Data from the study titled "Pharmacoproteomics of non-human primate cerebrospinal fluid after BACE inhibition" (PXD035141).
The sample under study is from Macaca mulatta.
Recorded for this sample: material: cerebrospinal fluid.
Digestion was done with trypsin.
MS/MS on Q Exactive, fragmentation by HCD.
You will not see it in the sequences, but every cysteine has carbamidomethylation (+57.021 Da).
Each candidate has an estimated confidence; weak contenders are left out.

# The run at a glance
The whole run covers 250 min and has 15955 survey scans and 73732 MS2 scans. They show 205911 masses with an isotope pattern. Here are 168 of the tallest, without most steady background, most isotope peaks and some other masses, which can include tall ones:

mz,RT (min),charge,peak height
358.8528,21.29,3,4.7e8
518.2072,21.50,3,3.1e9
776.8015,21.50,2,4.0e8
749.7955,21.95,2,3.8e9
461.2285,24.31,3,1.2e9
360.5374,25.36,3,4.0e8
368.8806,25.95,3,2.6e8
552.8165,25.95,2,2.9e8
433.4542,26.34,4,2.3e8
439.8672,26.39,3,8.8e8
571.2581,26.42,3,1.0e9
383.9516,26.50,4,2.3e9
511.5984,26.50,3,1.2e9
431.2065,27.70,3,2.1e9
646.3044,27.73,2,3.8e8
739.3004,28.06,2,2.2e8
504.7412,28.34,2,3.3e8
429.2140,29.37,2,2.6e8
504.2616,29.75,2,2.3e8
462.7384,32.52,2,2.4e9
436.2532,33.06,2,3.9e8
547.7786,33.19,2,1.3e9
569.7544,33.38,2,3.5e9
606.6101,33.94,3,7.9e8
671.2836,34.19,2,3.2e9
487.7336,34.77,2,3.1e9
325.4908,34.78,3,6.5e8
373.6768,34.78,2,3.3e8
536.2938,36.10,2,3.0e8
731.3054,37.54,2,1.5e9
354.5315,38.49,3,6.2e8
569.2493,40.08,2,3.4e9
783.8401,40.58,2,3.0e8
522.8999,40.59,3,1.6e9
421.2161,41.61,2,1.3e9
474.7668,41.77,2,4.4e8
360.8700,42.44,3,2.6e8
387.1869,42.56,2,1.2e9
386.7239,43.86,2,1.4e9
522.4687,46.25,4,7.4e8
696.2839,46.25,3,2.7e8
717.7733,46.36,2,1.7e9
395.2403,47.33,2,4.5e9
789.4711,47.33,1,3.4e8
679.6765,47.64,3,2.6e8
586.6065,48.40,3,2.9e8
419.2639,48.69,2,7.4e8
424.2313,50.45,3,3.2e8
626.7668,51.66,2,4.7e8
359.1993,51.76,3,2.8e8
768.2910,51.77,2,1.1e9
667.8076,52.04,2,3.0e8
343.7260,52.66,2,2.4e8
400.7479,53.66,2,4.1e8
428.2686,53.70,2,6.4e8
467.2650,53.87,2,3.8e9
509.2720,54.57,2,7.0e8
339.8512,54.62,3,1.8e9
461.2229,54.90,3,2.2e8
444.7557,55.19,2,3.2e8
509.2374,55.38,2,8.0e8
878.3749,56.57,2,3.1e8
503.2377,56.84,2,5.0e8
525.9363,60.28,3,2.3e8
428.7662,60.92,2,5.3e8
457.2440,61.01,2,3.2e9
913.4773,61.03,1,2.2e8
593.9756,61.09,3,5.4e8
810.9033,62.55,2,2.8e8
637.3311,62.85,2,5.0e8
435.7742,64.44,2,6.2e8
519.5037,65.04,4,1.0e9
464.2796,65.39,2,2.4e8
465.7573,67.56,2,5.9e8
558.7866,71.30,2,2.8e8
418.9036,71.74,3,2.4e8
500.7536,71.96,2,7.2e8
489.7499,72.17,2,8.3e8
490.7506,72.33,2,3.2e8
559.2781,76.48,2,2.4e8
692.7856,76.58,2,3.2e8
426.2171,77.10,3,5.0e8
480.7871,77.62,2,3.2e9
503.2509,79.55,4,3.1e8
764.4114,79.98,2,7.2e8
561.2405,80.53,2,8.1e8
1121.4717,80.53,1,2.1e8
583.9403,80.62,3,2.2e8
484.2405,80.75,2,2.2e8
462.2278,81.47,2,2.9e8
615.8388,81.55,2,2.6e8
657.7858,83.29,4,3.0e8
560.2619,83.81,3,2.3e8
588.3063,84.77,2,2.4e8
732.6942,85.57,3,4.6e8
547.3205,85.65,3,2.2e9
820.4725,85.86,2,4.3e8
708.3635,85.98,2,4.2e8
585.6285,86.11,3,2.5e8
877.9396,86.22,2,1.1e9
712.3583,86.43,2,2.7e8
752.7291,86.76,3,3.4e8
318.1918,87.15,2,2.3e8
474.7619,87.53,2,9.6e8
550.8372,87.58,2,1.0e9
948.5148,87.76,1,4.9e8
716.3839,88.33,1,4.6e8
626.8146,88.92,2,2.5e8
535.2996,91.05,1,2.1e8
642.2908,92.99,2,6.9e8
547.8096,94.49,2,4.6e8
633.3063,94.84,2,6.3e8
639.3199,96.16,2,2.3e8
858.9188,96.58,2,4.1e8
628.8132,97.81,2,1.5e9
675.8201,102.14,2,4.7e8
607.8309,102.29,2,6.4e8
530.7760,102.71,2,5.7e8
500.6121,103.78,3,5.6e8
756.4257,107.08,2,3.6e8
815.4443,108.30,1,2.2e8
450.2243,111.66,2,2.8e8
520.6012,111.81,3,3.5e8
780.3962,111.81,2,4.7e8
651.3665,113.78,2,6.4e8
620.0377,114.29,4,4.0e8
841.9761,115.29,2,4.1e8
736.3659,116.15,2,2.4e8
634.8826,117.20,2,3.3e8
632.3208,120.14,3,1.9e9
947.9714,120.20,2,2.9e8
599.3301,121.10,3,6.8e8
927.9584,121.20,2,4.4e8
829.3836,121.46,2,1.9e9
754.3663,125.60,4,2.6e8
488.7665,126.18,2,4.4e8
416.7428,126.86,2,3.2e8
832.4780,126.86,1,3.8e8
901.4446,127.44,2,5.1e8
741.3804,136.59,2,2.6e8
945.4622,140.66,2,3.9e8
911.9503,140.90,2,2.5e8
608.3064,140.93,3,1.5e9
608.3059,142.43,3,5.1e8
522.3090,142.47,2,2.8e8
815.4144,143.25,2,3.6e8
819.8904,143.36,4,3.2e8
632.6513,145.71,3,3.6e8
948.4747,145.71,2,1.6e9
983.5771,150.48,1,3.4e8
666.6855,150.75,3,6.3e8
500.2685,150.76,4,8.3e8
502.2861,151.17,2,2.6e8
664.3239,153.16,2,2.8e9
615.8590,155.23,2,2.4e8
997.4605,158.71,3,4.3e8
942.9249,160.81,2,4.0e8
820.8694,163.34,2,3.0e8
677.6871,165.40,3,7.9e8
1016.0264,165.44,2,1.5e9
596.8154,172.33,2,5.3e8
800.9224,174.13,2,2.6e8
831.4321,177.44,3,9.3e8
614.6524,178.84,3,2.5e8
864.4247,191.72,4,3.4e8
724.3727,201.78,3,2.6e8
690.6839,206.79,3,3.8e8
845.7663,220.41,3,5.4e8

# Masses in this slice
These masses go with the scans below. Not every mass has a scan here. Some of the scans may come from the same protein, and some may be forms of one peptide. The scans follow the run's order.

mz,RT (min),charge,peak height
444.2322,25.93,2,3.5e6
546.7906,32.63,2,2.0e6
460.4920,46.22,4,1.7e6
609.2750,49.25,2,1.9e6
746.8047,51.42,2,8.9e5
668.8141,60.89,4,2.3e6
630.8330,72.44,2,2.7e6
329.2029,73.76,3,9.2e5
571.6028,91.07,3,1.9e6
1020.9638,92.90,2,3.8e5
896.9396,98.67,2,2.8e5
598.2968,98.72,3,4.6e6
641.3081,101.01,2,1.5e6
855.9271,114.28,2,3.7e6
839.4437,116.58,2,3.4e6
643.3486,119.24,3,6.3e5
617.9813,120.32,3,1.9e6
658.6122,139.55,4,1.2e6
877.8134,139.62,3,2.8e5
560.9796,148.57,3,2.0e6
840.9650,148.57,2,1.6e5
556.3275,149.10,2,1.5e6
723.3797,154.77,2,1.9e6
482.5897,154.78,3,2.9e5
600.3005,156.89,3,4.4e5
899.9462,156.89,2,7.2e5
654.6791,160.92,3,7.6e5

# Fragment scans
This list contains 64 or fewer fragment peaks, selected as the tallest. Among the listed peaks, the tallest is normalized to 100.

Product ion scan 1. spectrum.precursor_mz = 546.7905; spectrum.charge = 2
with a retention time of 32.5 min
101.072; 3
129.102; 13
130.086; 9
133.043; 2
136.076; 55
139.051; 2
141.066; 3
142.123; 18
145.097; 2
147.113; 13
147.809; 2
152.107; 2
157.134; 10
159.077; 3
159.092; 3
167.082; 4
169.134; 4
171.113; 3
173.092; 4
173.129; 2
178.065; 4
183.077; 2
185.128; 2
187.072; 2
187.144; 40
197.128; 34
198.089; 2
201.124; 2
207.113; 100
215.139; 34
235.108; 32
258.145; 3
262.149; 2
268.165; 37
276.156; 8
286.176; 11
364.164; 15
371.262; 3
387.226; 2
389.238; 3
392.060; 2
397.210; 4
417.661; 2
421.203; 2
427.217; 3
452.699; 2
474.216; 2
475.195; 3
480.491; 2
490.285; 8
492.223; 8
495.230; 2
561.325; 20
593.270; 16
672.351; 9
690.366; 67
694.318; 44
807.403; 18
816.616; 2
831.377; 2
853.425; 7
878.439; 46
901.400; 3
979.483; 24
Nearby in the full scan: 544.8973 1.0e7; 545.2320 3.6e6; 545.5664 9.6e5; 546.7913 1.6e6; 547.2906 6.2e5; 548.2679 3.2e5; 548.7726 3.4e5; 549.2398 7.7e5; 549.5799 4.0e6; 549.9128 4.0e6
Ions assigned: 101.072 is immonium Q, 129.102 is y1-H2O, 130.086 is y1-NH3, 133.043 is immonium C(cam), 145.097 is internal-TA-CO, 147.113 is y1, 157.134 is internal-AI-CO, 173.092 is internal-TA, 185.128 is internal-AI, 187.144 is a2, 197.128 is b2-H2O, 215.139 is b2, 268.165 is b3-H2O, 286.176 is b3, 364.164 is y3, 387.226 is internal-TAIT, 474.216 is y4-H2O, 475.195 is y4-NH3, 492.223 is y4, 593.270 is y5, 694.318 is y6, 807.403 is y7, 878.439 is y8, 979.483 is y9
Suggested sequence: ITAITTQGCK
Chance of being right: 0.99
Not ruled out: nothing close
Protein: Coagulation factor V (EGK_01948, G7MFA4)

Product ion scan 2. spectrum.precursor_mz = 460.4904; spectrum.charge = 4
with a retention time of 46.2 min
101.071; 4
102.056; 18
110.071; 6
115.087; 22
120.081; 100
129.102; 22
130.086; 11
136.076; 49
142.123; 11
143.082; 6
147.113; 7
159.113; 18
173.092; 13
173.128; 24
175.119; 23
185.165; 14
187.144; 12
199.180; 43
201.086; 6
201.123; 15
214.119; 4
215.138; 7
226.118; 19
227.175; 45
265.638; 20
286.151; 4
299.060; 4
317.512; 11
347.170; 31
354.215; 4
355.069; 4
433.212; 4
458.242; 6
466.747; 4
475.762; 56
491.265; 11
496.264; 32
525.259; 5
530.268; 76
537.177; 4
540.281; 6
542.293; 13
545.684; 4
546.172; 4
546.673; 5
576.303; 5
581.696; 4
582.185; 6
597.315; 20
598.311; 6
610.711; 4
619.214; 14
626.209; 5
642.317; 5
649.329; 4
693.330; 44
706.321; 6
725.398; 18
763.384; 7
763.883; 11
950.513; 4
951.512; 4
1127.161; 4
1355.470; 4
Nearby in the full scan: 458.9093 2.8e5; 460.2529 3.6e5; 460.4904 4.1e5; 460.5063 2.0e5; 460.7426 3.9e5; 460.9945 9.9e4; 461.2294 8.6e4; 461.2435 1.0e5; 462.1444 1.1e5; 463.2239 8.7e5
Ions assigned: 101.071 is immonium Q, 102.056 is immonium E, 110.071 is immonium H, 120.081 is immonium F, 175.119 is y1, 187.144 is a2, 215.138 is b2, 317.512 is y8(3+), 354.215 is internal-PQK, 475.762 is y8(2+), 496.264 is y4, 525.259 is b5-NH3, 540.281 is y9(2+), 542.293 is b5, 597.315 is y5, 649.329 is y11(2+), 725.398 is y6, 763.384 is y13(2+), 763.883 is y13(2+)+i, 950.513 is y8, 951.512 is y8+i
Suggested sequence: LTVNNFAEPQKTPSHR
Chance of being right: 0.90
Not ruled out: nothing close
Protein: Coagulation factor V (EGK_01948, G7MFA4)

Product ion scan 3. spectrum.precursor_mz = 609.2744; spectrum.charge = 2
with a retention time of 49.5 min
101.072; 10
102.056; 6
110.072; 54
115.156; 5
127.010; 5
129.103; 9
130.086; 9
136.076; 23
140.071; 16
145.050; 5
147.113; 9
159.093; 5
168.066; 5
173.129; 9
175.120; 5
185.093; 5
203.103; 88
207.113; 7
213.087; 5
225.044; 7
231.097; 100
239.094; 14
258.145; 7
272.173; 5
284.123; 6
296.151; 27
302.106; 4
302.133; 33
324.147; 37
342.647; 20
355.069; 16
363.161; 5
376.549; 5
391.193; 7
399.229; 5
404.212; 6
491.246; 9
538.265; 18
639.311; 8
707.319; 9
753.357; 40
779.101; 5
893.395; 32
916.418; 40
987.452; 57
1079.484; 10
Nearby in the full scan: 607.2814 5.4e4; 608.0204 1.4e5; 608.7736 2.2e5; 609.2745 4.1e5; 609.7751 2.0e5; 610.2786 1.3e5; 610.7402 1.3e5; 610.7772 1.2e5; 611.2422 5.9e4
Ions assigned: 102.056 is immonium E, 136.076 is immonium Y, 175.120 is y1, 203.103 is a2, 213.087 is b2-H2O, 231.097 is b2, 284.123 is b3-H2O, 302.133 is b3, 391.193 is y3, 538.265 is y4, 639.311 is y5, 753.357 is y6, 916.418 is y7, 987.452 is y8
Suggested sequence: TEAYNTFSER
Chance of being right: 0.99
Not ruled out: nothing close
Protein: Coagulation factor V (EGK_01948, G7MFA4)

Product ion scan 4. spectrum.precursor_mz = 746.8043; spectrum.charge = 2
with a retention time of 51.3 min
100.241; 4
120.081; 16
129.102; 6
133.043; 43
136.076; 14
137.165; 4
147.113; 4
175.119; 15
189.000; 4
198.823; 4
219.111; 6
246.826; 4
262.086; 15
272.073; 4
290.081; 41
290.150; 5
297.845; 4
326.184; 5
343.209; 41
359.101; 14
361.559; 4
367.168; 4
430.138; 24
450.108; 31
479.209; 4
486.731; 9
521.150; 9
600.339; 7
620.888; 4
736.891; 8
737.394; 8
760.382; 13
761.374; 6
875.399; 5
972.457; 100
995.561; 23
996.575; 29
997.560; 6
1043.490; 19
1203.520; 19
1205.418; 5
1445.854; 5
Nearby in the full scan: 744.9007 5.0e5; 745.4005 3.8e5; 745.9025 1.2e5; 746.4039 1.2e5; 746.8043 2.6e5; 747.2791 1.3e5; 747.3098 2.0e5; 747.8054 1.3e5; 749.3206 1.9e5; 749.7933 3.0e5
Ions assigned: 133.043 is a1, 175.119 is y1, 262.086 is a2, 272.073 is b2-H2O, 290.081 is b2, 326.184 is y3-NH3, 343.209 is y3, 450.108 is b3, 486.731 is y9(2+), 521.150 is b4, 600.339 is y6, 760.382 is y7, 875.399 is y8, 972.457 is y9, 1043.490 is y10, 1203.520 is y11
Suggested sequence: CECAPDCSGLPAR
Chance of being right: 0.99
Not ruled out: nothing close
Protein: Follistatin-related gene protein (FSTL3, A0A5F8ARG7)

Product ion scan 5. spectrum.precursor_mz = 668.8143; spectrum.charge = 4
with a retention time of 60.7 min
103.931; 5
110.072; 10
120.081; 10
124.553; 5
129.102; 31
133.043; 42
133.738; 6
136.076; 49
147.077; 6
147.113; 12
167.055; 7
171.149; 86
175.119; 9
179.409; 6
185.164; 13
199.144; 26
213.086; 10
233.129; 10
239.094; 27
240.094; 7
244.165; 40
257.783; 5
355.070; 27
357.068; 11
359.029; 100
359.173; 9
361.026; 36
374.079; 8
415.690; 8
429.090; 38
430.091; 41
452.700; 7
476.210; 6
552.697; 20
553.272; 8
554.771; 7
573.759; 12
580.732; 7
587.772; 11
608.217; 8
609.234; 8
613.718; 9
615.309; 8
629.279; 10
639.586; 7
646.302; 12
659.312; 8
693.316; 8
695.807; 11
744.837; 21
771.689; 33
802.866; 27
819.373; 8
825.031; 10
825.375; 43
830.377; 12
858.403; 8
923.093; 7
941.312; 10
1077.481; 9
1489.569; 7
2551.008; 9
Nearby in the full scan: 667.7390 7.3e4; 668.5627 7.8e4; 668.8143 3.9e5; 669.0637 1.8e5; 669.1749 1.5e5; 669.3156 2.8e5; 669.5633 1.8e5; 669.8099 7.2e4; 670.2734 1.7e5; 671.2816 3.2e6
Ions assigned: 110.072 is immonium H, 133.043 is immonium C(cam), 171.149 is a2, 175.119 is y1, 199.144 is b2, 359.173 is b3, 415.690 is y6(2+), 573.759 is y10(2+), 629.279 is y11-NH3(2+), 693.316 is y5, 744.837 is y13(2+), 771.689 is y20(3+), 825.031 is y21(3+), 830.377 is y6
Suggested sequence: VVCPRPQSCVVDQTGSAHCVVCR via the M+1 peak
Chance of being right: 0.90
Not ruled out: nothing close
Protein: Follistatin-related gene protein (FSTL3, A0A5F8ARG7)

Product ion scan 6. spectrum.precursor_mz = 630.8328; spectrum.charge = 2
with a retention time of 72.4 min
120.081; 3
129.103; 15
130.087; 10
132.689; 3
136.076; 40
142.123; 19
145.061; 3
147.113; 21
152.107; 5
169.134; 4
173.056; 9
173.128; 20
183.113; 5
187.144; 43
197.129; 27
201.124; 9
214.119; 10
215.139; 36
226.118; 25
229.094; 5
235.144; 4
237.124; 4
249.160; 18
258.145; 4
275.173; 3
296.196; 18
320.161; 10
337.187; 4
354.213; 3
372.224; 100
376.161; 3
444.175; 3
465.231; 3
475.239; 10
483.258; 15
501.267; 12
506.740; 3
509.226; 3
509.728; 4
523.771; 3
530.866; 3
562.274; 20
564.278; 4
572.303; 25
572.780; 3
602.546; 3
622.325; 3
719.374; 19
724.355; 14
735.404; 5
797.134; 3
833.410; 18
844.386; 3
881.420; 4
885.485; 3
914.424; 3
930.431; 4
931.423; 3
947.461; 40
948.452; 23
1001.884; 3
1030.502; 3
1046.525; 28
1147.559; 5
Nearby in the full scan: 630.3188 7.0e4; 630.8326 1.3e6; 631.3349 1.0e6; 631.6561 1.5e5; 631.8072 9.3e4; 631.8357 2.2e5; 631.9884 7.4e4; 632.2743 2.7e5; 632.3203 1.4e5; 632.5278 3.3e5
Compared with scan 2, this peptide measures about 578.28 Da lighter. Shared peaks include that scan's b2. Shifted by that mass: scan 2's y6 to 147.113 (y1 here), y8 to 372.224 (y3 here).
Ions assigned: 120.081 is immonium F, 129.103 is y1-H2O, 130.087 is y1-NH3, 147.113 is y1, 173.128 is internal-TV-CO, 183.113 is internal-TV-H2O, 187.144 is a2, 197.129 is b2-H2O, 201.124 is internal-TV, 214.119 is internal-VN, 215.139 is b2, 226.118 is internal-PQ, 229.094 is internal-NN, 258.145 is y2-NH3, 275.173 is y2, 296.196 is b3-H2O, 354.213 is y3-H2O, 372.224 is y3, 376.161 is internal-NNF, 465.231 is y8-H2O(2+), 483.258 is y4-H2O, 501.267 is y4, 523.771 is y9(2+), 572.303 is y5, 622.325 is p-NH3(2+), 719.374 is y6, 833.410 is y7, 930.431 is y8-NH3, 947.461 is y8, 1046.525 is y9, 1147.559 is y10
Suggested sequence: LTVNNFAEPQK
Chance of being right: 0.99
Not ruled out: nothing close
Protein: Coagulation factor V (EGK_01948, G7MFA4)

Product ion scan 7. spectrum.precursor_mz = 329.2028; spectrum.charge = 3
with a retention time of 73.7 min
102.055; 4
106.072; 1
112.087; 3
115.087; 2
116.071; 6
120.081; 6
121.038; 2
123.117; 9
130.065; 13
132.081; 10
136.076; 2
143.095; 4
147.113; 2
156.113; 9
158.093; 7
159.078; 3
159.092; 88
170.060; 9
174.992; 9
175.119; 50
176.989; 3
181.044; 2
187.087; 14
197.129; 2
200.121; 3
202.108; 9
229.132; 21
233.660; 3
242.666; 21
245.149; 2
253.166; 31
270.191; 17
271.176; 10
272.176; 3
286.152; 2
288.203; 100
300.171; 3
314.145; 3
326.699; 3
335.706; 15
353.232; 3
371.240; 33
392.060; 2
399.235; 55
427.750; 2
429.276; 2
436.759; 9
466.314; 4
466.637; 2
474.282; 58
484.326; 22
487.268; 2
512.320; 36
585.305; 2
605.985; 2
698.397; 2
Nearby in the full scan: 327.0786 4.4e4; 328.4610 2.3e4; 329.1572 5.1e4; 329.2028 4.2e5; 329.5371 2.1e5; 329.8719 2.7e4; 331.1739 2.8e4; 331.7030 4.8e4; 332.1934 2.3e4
Ions assigned: 102.055 is immonium E, 112.087 is immonium R-NH3, 158.093 is y1-NH3, 159.092 is immonium W, 175.119 is y1, 200.121 is b3(2+), 229.132 is y3-NH3(2+), 253.166 is b2-NH3, 270.191 is b2, 271.176 is y2-NH3, 272.176 is internal-LW-CO, 286.152 is internal-RE, 288.203 is y2, 300.171 is internal-LW, 371.240 is a3, 399.235 is b3, 427.750 is y6-H2O(2+), 436.759 is y6(2+), 474.282 is y3, 484.326 is a4, 512.320 is b4, 698.397 is b5
Suggested sequence: LRELWLR
Chance of being right: 0.98
Not ruled out: nothing close
Protein: Leucine rich repeat containing 4B (LRRC4B, F7H0A3)

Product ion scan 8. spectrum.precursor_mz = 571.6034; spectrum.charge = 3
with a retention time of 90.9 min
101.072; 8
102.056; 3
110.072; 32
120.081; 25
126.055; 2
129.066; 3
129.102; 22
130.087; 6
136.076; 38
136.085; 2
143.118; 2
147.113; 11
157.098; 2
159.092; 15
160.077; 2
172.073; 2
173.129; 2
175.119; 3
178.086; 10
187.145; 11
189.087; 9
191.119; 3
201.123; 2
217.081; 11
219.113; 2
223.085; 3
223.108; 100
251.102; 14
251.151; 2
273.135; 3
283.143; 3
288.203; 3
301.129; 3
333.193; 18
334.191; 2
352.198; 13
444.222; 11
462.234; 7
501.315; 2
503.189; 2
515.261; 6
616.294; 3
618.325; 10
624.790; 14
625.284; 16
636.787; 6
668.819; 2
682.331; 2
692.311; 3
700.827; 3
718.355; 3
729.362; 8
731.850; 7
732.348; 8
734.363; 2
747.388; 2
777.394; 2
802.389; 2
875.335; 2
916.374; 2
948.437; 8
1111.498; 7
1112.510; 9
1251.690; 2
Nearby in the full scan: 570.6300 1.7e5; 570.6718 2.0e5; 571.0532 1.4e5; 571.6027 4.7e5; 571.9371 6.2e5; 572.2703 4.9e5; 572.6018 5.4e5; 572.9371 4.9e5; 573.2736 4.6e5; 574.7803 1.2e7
Ions assigned: 101.072 is immonium Q, 102.056 is immonium E, 110.072 is immonium H, 129.102 is y1-H2O, 130.087 is y1-NH3, 136.076 is immonium Y, 147.113 is y1, 157.098 is internal-GV, 159.092 is immonium W, 223.108 is a2, 251.102 is b2, 251.151 is internal-IH, 273.135 is internal-HY-CO, 301.129 is internal-HY, 333.193 is y2, 352.198 is internal-TIH, 444.222 is y3-H2O, 462.234 is y3, 503.189 is internal-HYSD, 515.261 is internal-YTIH, 618.325 is y5, 624.790 is y10(2+), 729.362 is y6-NH3, 731.850 is y12(2+), 732.348 is y12(2+)+i, 948.437 is y8, 1111.498 is y9, 1112.510 is y9+i
Suggested sequence: SYTIHYSDQGVEWK
Chance of being right: 0.99
Not ruled out: nothing close
Protein: Coagulation factor V (EGK_01948, G7MFA4)

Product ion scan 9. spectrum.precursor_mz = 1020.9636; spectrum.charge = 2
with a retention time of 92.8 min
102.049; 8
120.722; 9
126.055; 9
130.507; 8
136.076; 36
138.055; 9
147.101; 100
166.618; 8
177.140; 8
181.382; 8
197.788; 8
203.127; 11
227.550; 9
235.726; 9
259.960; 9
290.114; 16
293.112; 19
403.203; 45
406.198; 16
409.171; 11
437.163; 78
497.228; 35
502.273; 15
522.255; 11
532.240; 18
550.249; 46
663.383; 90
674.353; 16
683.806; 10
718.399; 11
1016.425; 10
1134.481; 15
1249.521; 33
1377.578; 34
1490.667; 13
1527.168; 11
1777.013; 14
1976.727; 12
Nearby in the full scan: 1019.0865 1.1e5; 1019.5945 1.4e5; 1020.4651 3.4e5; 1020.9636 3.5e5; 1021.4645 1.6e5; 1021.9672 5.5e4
Ions assigned: 136.076 is immonium Y, 290.114 is b3-H2O, 293.112 is internal-YE, 403.203 is y3, 406.198 is internal-YEI, 409.171 is a4, 437.163 is b4, 502.273 is y4, 522.255 is a5, 532.240 is b5-H2O, 550.249 is b5, 674.353 is y6, 1016.425 is y9-NH3, 1134.481 is y10, 1249.521 is y11, 1377.578 is y12, 1490.667 is y13
Suggested sequence: GSYEIIQDTDEDTAVNNR via the M+1 peak
Chance of being right: 0.90
Not ruled out: nothing close
Protein: Coagulation factor V (EGK_01948, G7MFA4)

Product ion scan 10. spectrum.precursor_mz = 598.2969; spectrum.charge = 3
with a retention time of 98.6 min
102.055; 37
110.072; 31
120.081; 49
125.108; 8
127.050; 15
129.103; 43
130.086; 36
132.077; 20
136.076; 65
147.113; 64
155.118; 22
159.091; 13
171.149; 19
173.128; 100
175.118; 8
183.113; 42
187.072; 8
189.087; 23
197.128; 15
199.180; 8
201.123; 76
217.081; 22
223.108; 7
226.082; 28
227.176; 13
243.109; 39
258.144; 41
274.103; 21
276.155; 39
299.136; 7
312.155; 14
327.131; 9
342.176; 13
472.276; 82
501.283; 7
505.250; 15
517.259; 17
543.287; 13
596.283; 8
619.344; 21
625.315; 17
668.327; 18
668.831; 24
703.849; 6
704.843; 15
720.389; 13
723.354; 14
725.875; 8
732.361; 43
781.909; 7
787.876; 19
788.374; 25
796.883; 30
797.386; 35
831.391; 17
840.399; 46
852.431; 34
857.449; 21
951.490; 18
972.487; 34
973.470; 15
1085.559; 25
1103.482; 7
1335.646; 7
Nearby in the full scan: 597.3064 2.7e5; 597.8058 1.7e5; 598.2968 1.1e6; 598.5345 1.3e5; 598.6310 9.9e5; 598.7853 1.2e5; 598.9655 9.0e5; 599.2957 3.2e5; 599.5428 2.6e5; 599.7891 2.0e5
Ions assigned: 102.055 is immonium E, 110.072 is immonium H, 120.081 is immonium F, 129.103 is y1-H2O, 130.086 is y1-NH3, 136.076 is immonium Y, 147.113 is y1, 173.128 is a2, 183.113 is b2-H2O, 187.072 is internal-EG, 189.087 is internal-SE-CO, 197.128 is internal-PV, 201.123 is b2, 217.081 is internal-SE, 258.144 is y2-H2O, 274.103 is internal-SEG, 276.155 is y2, 312.155 is b3-H2O, 472.276 is y4, 543.287 is y9(2+), 619.344 is y5, 668.327 is y11(2+), 668.831 is y11(2+)+i, 703.849 is y12(2+), 720.389 is y6, 723.354 is y13-H2O(2+), 732.361 is y13(2+), 787.876 is y14-H2O(2+), 788.374 is y14-NH3(2+), 796.883 is y14(2+), 797.386 is y14(2+)+i, 831.391 is y15-H2O(2+), 840.399 is y15(2+), 857.449 is y7, 972.487 is y8, 1085.559 is y9, 1335.646 is y11
Suggested sequence: LSEGASYLDHTFPVEK
Chance of being right: 0.99
Not ruled out: nothing close
Protein: Coagulation factor V (EGK_01948, G7MFA4)

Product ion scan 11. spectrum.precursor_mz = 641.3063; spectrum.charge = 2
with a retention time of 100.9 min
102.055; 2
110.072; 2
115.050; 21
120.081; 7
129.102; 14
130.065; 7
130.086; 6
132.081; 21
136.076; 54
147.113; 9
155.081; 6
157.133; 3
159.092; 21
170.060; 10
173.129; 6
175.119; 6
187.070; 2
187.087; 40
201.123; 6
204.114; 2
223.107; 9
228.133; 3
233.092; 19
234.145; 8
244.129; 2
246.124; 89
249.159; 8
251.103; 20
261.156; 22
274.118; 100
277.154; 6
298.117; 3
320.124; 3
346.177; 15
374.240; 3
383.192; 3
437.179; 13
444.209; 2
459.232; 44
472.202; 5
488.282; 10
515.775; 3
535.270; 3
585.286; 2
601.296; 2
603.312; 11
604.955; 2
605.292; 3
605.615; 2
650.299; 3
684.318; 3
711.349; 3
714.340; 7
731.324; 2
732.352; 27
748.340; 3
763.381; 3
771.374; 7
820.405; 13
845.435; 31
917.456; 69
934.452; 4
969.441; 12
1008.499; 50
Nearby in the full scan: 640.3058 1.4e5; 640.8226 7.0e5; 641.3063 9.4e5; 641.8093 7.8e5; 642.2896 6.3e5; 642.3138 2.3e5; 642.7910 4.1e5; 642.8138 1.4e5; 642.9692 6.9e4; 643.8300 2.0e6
Ions assigned: 102.055 is immonium E, 129.102 is y1-H2O, 130.086 is y1-NH3, 136.076 is immonium Y, 147.113 is y1, 159.092 is immonium W, 228.133 is internal-NI, 244.129 is y2-NH3, 246.124 is a2, 249.159 is internal-YL-CO, 261.156 is y2, 274.118 is b2, 277.154 is internal-YL, 374.240 is y3, 437.179 is b3, 472.202 is internal-LEDN, 488.282 is y4, 603.312 is y5, 714.340 is y6-H2O, 732.352 is y6, 845.435 is y7, 1008.499 is y8
Suggested sequence: SWYLEDNINK
Chance of being right: 0.99
Not ruled out: nothing close
Protein: Coagulation factor V (EGK_01948, G7MFA4)

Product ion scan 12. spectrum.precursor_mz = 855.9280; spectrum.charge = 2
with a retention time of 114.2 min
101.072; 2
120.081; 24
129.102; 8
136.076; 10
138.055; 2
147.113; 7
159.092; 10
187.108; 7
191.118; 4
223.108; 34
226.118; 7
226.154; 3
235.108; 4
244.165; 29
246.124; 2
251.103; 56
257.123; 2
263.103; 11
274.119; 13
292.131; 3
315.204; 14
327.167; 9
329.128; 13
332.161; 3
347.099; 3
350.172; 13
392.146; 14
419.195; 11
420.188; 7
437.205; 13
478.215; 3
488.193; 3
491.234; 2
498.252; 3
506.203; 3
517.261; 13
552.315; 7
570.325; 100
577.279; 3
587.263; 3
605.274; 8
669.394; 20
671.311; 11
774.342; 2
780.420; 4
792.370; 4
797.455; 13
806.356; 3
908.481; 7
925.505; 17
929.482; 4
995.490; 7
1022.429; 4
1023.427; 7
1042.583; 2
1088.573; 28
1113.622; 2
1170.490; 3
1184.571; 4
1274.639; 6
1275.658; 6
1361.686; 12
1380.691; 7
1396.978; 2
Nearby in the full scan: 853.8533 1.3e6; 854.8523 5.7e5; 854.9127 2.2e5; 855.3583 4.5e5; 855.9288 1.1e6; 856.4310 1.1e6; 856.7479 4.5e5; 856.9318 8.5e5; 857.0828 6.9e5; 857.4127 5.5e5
Ions assigned: 101.072 is immonium Q, 129.102 is y1-H2O, 136.076 is immonium Y, 147.113 is y1, 159.092 is immonium W, 187.108 is internal-VS, 223.108 is a2, 226.154 is y2-H2O, 244.165 is y2, 246.124 is internal-SW-CO, 251.103 is b2, 257.123 is internal-QQ, 274.119 is internal-SW, 292.131 is internal-YQ, 315.204 is y3, 327.167 is internal-PGTA, 332.161 is b3-H2O, 350.172 is b3, 419.195 is b4-H2O, 420.188 is internal-YQQ, 437.205 is b4, 552.315 is y6-H2O, 570.325 is y6, 605.274 is b5-H2O, 669.394 is y7, 780.420 is y8-NH3, 797.455 is y8, 908.481 is y9-NH3, 925.505 is y9, 1088.573 is y10, 1274.639 is y11, 1361.686 is y12
Suggested sequence: SYVSWYQQVPGTAPK
Chance of being right: 0.99
Not ruled out: nothing close
Protein: Immunglobulin light chain variable region (A0A0H4LJI9)

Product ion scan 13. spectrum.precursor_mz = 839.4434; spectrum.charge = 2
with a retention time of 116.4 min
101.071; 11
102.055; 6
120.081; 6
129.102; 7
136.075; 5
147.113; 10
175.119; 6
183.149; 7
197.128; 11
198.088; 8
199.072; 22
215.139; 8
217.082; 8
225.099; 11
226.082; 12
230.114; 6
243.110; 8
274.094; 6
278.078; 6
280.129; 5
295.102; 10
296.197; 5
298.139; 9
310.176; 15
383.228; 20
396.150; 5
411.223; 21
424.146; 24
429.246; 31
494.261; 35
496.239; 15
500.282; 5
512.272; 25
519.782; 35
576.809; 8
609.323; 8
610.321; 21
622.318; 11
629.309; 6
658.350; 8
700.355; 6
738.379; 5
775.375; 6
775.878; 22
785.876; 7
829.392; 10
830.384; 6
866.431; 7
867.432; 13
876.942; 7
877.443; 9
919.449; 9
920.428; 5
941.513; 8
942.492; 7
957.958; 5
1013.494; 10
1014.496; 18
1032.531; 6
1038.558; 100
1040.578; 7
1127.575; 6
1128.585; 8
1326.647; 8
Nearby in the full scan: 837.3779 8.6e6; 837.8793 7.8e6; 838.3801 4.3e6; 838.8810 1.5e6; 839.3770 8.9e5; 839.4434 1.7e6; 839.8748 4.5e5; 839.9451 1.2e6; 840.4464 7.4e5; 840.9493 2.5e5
Ions assigned: 101.071 is immonium Q, 129.102 is y1-H2O, 147.113 is y1, 197.128 is internal-LT-H2O, 199.072 is b2, 215.139 is internal-LT, 230.114 is internal-TQ, 280.129 is b3-H2O, 298.139 is b3, 383.228 is a4, 411.223 is b4, 429.246 is y4, 494.261 is b5-H2O, 500.282 is y5, 512.272 is b5, 519.782 is y11(2+), 622.318 is b6-H2O, 658.350 is y7, 941.513 is y10, 1038.558 is y11
Suggested sequence: (pyro)-QSVLTQPPSVSAAPGQK
Chance of being right: 0.99
Not ruled out: nothing close
Protein: Immunglobulin light chain variable region (A0A0H4LJI9)

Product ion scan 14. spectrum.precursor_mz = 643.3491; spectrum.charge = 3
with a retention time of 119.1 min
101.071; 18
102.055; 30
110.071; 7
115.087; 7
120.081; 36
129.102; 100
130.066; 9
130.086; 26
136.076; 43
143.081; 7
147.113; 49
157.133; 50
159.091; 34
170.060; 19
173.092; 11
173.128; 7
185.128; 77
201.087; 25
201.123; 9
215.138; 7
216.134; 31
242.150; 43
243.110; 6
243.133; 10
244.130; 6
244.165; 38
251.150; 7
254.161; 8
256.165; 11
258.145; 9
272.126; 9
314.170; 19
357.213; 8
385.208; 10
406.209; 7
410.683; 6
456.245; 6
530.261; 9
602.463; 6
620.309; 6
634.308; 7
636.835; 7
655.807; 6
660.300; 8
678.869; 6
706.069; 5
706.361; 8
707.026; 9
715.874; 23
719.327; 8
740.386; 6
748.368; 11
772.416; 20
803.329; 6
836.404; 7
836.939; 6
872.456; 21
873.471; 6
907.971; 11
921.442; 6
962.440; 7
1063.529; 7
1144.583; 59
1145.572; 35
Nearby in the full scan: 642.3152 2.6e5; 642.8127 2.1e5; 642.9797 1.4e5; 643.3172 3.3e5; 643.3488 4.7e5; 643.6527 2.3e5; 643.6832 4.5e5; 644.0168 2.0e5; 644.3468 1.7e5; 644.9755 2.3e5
Ions assigned: 101.071 is immonium Q, 102.055 is immonium E, 129.102 is y1-H2O, 130.086 is y1-NH3, 147.113 is y1, 157.133 is a2, 159.091 is immonium W, 185.128 is b2, 256.165 is b3, 258.145 is y2-NH3, 272.126 is internal-AAE, 314.170 is internal-AEL, 357.213 is a4, 385.208 is b4, 406.209 is y3, 456.245 is internal-IQVD, 620.309 is y5, 636.835 is y10(2+), 715.874 is y12(2+), 748.368 is y6, 772.416 is y13(2+), 836.939 is y14(2+), 872.456 is y15(2+), 907.971 is y16(2+), 1144.583 is y9
Suggested sequence: LAAELASKPWIQVDMQK
Chance of being right: 0.99
Not ruled out: nothing close
Protein: Coagulation factor V (EGK_01948, G7MFA4)

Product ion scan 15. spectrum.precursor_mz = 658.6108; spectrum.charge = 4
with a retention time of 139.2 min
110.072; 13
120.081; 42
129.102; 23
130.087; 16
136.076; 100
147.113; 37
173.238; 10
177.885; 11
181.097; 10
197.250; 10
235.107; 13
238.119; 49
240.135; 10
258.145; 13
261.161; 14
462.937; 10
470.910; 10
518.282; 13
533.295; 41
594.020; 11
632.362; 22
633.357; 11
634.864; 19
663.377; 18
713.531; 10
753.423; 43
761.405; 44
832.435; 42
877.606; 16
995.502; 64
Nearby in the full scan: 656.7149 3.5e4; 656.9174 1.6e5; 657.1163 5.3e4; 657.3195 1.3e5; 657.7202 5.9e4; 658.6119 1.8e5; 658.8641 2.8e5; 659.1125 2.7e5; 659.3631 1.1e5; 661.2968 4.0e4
Ions assigned: 129.102 is y1-H2O, 130.087 is y1-NH3, 136.076 is immonium Y, 147.113 is y1, 235.107 is internal-YA, 240.135 is b2-H2O, 258.145 is b2, 533.295 is y5, 632.362 is y6, 634.864 is b12(2+), 663.377 is b13(2+), 753.423 is b15-H2O(2+), 761.405 is y7, 832.435 is y8, 995.502 is y9
Suggested sequence: KEKPQSSISGLLGPTLYAEVGDTIK
Chance of being right: 0.90
Not ruled out: nothing close
Protein: Coagulation factor V (EGK_01948, G7MFA4)

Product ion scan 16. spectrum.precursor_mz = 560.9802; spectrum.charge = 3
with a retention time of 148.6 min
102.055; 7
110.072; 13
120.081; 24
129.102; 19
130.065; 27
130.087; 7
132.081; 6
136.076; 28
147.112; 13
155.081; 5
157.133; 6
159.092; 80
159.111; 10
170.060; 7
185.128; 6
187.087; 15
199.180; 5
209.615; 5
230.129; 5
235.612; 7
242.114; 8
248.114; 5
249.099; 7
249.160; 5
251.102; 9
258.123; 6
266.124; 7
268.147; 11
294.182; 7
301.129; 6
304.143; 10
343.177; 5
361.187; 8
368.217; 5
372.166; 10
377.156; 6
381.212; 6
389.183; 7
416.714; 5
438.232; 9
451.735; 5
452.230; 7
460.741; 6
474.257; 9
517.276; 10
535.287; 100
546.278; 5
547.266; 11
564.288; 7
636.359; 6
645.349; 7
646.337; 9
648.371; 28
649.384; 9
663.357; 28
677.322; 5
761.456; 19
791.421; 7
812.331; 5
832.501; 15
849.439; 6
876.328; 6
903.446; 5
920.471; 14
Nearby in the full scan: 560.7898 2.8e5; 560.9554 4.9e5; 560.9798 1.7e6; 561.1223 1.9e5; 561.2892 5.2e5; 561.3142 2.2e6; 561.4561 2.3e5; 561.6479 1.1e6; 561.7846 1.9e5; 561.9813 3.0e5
Ions assigned: 110.072 is immonium H, 120.081 is immonium F, 129.102 is y1-H2O, 130.087 is y1-NH3, 147.112 is y1, 155.081 is internal-PG, 157.133 is internal-AL-CO, 159.092 is immonium W, 185.128 is internal-AL, 230.129 is internal-WA-CO, 242.114 is internal-PGS, 248.114 is b2-H2O, 249.099 is b2-NH3, 258.123 is internal-WA, 266.124 is b2, 268.147 is y5(2+), 294.182 is y2, 343.177 is internal-GVW, 377.156 is b3-NH3, 381.212 is y3, 389.183 is internal-PGSF, 416.714 is b7-NH3(2+), 438.232 is y4, 451.735 is b8-H2O(2+), 452.230 is b8-NH3(2+), 460.741 is b8(2+), 517.276 is b9(2+), 535.287 is y5, 546.278 is b5-H2O, 547.266 is b5-NH3, 564.288 is b5, 645.349 is b6-H2O, 646.337 is b6-NH3, 648.371 is y6, 663.357 is b6, 761.456 is y7, 832.501 is y8, 849.439 is b7, 903.446 is b8-NH3, 920.471 is b8
Suggested sequence: QHQLGVWALLPGSFK
Chance of being right: 0.99
Not ruled out: nothing close
Protein: Coagulation factor V (EGK_01948, G7MFA4)

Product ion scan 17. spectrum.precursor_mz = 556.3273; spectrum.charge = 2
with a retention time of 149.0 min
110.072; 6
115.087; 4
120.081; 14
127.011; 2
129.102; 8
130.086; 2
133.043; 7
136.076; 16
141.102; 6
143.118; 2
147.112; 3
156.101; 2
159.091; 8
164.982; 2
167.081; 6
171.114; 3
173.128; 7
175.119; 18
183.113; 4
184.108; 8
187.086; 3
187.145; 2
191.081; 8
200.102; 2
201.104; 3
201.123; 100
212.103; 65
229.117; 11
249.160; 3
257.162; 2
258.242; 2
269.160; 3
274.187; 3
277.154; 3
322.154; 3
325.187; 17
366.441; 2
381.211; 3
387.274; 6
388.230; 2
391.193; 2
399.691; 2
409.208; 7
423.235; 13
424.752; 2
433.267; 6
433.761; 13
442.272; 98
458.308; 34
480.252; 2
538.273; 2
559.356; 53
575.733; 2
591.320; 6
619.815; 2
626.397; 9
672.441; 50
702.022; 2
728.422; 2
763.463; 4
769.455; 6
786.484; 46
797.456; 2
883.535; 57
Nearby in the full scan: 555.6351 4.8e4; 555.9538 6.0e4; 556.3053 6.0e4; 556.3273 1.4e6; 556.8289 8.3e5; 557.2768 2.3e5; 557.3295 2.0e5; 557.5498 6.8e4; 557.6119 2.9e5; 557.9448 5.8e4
Ions assigned: 175.119 is y1, 184.108 is internal-PN-CO, 201.123 is a2, 212.103 is internal-PN, 229.117 is b2, 257.162 is y2-NH3, 274.187 is y2, 325.187 is internal-IPN, 387.274 is y3, 433.267 is y8-H2O(2+), 433.761 is y8-NH3(2+), 442.272 is y8(2+), 458.308 is y4, 559.356 is y5, 672.441 is y6, 769.455 is y7-NH3, 786.484 is y7, 883.535 is y8
Suggested sequence: DIPNLTALVR
Chance of being right: 0.99
Not ruled out: nothing close
Protein: Leucine rich repeat containing 4B (LRRC4B, F7H0A3)

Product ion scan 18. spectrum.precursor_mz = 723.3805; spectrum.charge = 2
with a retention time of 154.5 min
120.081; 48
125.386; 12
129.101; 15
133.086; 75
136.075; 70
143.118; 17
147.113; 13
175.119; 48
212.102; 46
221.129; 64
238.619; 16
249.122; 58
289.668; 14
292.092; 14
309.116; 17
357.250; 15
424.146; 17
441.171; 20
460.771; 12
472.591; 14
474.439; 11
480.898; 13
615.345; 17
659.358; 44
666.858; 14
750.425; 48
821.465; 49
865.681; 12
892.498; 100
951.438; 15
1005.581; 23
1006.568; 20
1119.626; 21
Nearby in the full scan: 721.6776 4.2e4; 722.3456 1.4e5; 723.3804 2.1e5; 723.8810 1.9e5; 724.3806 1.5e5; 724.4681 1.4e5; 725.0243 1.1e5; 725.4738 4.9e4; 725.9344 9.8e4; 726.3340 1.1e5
Ions assigned: 136.075 is immonium Y, 175.119 is y1, 212.102 is b2, 309.116 is b3-H2O, 424.146 is b4-NH3, 441.171 is b4, 750.425 is y5, 821.465 is y6, 892.498 is y7, 1005.581 is y8, 1119.626 is y9
Suggested sequence: NPDNIAAWYLLR
Chance of being right: 0.99
Not ruled out: nothing close
Protein: Coagulation factor V (EGK_01948, G7MFA4)

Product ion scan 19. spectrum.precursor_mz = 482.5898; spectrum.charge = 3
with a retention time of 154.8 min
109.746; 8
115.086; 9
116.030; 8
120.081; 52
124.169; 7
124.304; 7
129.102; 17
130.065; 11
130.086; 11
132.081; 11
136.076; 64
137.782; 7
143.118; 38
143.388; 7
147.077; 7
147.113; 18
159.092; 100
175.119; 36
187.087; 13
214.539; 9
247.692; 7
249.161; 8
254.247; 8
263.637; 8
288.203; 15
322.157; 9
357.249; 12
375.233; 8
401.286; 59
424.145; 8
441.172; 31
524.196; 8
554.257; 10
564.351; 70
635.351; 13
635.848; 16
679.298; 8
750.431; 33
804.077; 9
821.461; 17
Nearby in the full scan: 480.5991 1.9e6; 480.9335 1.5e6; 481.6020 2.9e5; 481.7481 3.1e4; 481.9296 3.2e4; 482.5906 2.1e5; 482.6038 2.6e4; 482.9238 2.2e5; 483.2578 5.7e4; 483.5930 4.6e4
Same neutral mass as scan 18, at another charge and at about the same time. Recurring here: that scan's b4, y1, y5 and y6.
Ions assigned: 136.076 is immonium Y, 159.092 is immonium W, 175.119 is y1, 288.203 is y2, 401.286 is y3, 424.145 is b4-NH3, 441.172 is b4, 554.257 is b5, 564.351 is y4, 679.298 is b7-NH3, 750.431 is y5, 821.461 is y6
Suggested sequence: NPDNIAAWYLLR
Chance of being right: 0.99
Not ruled out: nothing close
Protein: Coagulation factor V (EGK_01948, G7MFA4)

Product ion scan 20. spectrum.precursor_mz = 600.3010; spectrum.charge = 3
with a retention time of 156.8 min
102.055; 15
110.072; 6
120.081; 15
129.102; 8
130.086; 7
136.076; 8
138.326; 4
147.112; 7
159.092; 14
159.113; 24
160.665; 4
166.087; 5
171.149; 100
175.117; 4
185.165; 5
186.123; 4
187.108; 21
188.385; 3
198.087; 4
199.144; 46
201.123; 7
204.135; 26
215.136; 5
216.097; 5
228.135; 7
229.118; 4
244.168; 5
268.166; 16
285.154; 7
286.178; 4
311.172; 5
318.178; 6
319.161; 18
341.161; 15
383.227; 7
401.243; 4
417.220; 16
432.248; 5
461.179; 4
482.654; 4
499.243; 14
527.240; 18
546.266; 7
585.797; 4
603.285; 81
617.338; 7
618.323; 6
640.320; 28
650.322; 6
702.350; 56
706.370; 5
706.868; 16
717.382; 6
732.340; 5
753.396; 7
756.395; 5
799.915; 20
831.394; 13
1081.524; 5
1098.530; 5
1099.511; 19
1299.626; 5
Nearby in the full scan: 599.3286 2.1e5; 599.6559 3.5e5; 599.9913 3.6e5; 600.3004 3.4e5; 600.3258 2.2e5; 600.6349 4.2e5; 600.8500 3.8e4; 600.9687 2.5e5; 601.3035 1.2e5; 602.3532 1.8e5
Ions assigned: 102.055 is immonium E, 159.092 is immonium W, 175.117 is y1, 341.161 is b3, 417.220 is y3, 499.243 is a4, 527.240 is b4, 546.266 is y4, 603.285 is y5, 640.320 is b5, 702.350 is y6, 753.396 is b6, 831.394 is y7
Suggested sequence: PGWWLLNTEVGENQR
Chance of being right: 0.99
Not ruled out: nothing close
Protein: Coagulation factor V (EGK_01948, G7MFA4)

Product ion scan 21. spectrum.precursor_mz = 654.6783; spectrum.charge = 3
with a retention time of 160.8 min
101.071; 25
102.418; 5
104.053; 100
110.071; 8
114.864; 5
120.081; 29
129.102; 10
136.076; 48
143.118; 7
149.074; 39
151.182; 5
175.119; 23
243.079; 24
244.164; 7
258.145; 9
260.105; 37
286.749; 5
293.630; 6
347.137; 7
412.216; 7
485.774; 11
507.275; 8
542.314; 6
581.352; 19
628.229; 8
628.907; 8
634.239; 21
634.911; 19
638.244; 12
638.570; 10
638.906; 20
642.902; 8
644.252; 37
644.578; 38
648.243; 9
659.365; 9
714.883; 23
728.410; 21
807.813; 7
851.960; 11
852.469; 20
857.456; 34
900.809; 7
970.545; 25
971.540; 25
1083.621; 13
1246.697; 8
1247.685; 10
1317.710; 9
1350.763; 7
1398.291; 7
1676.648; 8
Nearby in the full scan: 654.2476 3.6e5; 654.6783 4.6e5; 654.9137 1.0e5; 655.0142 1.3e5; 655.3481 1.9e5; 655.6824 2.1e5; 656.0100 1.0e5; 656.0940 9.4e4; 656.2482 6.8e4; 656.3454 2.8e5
Ions assigned: 101.071 is immonium Q, 104.053 is immonium M, 110.071 is immonium H, 120.081 is immonium F, 136.076 is immonium Y, 175.119 is y1, 243.079 is b2-NH3, 258.145 is internal-SGL, 260.105 is b2, 347.137 is b3, 485.774 is y8(2+), 542.314 is y9(2+), 581.352 is y5, 659.365 is y11(2+), 714.883 is y12-NH3(2+), 728.410 is y6, 851.960 is y15(2+), 852.469 is y15(2+)+i, 857.456 is y7, 970.545 is y8, 1083.621 is y9, 1246.697 is y10, 1317.710 is y11
Suggested sequence: MQSGLQAYLLEFHGLVR
Chance of being right: 0.99
Not ruled out: nothing close
Protein: Endothelial protein C receptor (PROCR, A0A5F7ZJY1)

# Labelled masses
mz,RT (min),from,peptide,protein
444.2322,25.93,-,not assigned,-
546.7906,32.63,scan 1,ITAITTQGCK,Coagulation factor V (G7MFA4)
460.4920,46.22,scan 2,LTVNNFAEPQKTPSHR,Coagulation factor V (G7MFA4)
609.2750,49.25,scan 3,TEAYNTFSER,Coagulation factor V (G7MFA4)
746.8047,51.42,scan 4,CECAPDCSGLPAR,FSTL3
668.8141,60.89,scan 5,VVCPRPQSCVVDQTGSAHCVVCR via the M+1 peak,FSTL3
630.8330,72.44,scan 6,LTVNNFAEPQK,Coagulation factor V (G7MFA4)
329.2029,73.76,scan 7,LRELWLR,LRRC4B
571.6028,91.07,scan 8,SYTIHYSDQGVEWK,Coagulation factor V (G7MFA4)
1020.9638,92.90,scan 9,GSYEIIQDTDEDTAVNNR via the M+1 peak,Coagulation factor V (G7MFA4)
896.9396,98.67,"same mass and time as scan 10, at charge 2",LSEGASYLDHTFPVEK,Coagulation factor V (G7MFA4)
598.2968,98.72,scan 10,LSEGASYLDHTFPVEK,Coagulation factor V (G7MFA4)
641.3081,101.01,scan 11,SWYLEDNINK,Coagulation factor V (G7MFA4)
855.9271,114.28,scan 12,SYVSWYQQVPGTAPK,Immunglobulin light chain variable region (A0A0H4LJI9)
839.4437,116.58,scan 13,(pyro)-QSVLTQPPSVSAAPGQK,Immunglobulin light chain variable region (A0A0H4LJI9)
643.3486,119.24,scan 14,LAAELASKPWIQVDMQK,Coagulation factor V (G7MFA4)
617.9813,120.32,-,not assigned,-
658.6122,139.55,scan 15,KEKPQSSISGLLGPTLYAEVGDTIK,Coagulation factor V (G7MFA4)
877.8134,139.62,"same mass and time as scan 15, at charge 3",KEKPQSSISGLLGPTLYAEVGDTIK,Coagulation factor V (G7MFA4)
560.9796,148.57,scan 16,QHQLGVWALLPGSFK,Coagulation factor V (G7MFA4)
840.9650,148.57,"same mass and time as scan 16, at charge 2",QHQLGVWALLPGSFK,Coagulation factor V (G7MFA4)
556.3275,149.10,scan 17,DIPNLTALVR,LRRC4B
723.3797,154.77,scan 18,NPDNIAAWYLLR,Coagulation factor V (G7MFA4)
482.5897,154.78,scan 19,NPDNIAAWYLLR,Coagulation factor V (G7MFA4)
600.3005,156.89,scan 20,PGWWLLNTEVGENQR,Coagulation factor V (G7MFA4)
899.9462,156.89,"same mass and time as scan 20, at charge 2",PGWWLLNTEVGENQR,Coagulation factor V (G7MFA4)
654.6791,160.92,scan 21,MQSGLQAYLLEFHGLVR,PROCR

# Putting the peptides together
- Scans 1, 2, 3, 6, 8, 9, 10, 11, 14, 15, 16, 18, 19 and 20: 13 peptides of Coagulation factor V (EGK_01948, G7MFA4). These scans cover residues 75-99, 122-137, 556-565, 791-806, 942-959, 1041-1050, 1533-1544, 1827-1841, 1850-1864, 1924-1940, 2104-2113 and 2123-2136 of its 2195 residues.
- Scans 4 and 5: 2 peptides of Follistatin-related gene protein (FSTL3, A0A5F8ARG7). These scans cover residues 229-241 and 284-306 of its 436 residues.
- Scans 7 and 17: 2 peptides of Leucine rich repeat containing 4B (LRRC4B, F7H0A3). These scans cover residues 160-166 and 221-230 of its 713 residues.
- Scans 12 and 13: 2 peptides of Immunglobulin light chain variable region (A0A0H4LJI9). These scans cover residues 1-17 and 32-46 of its 110 residues.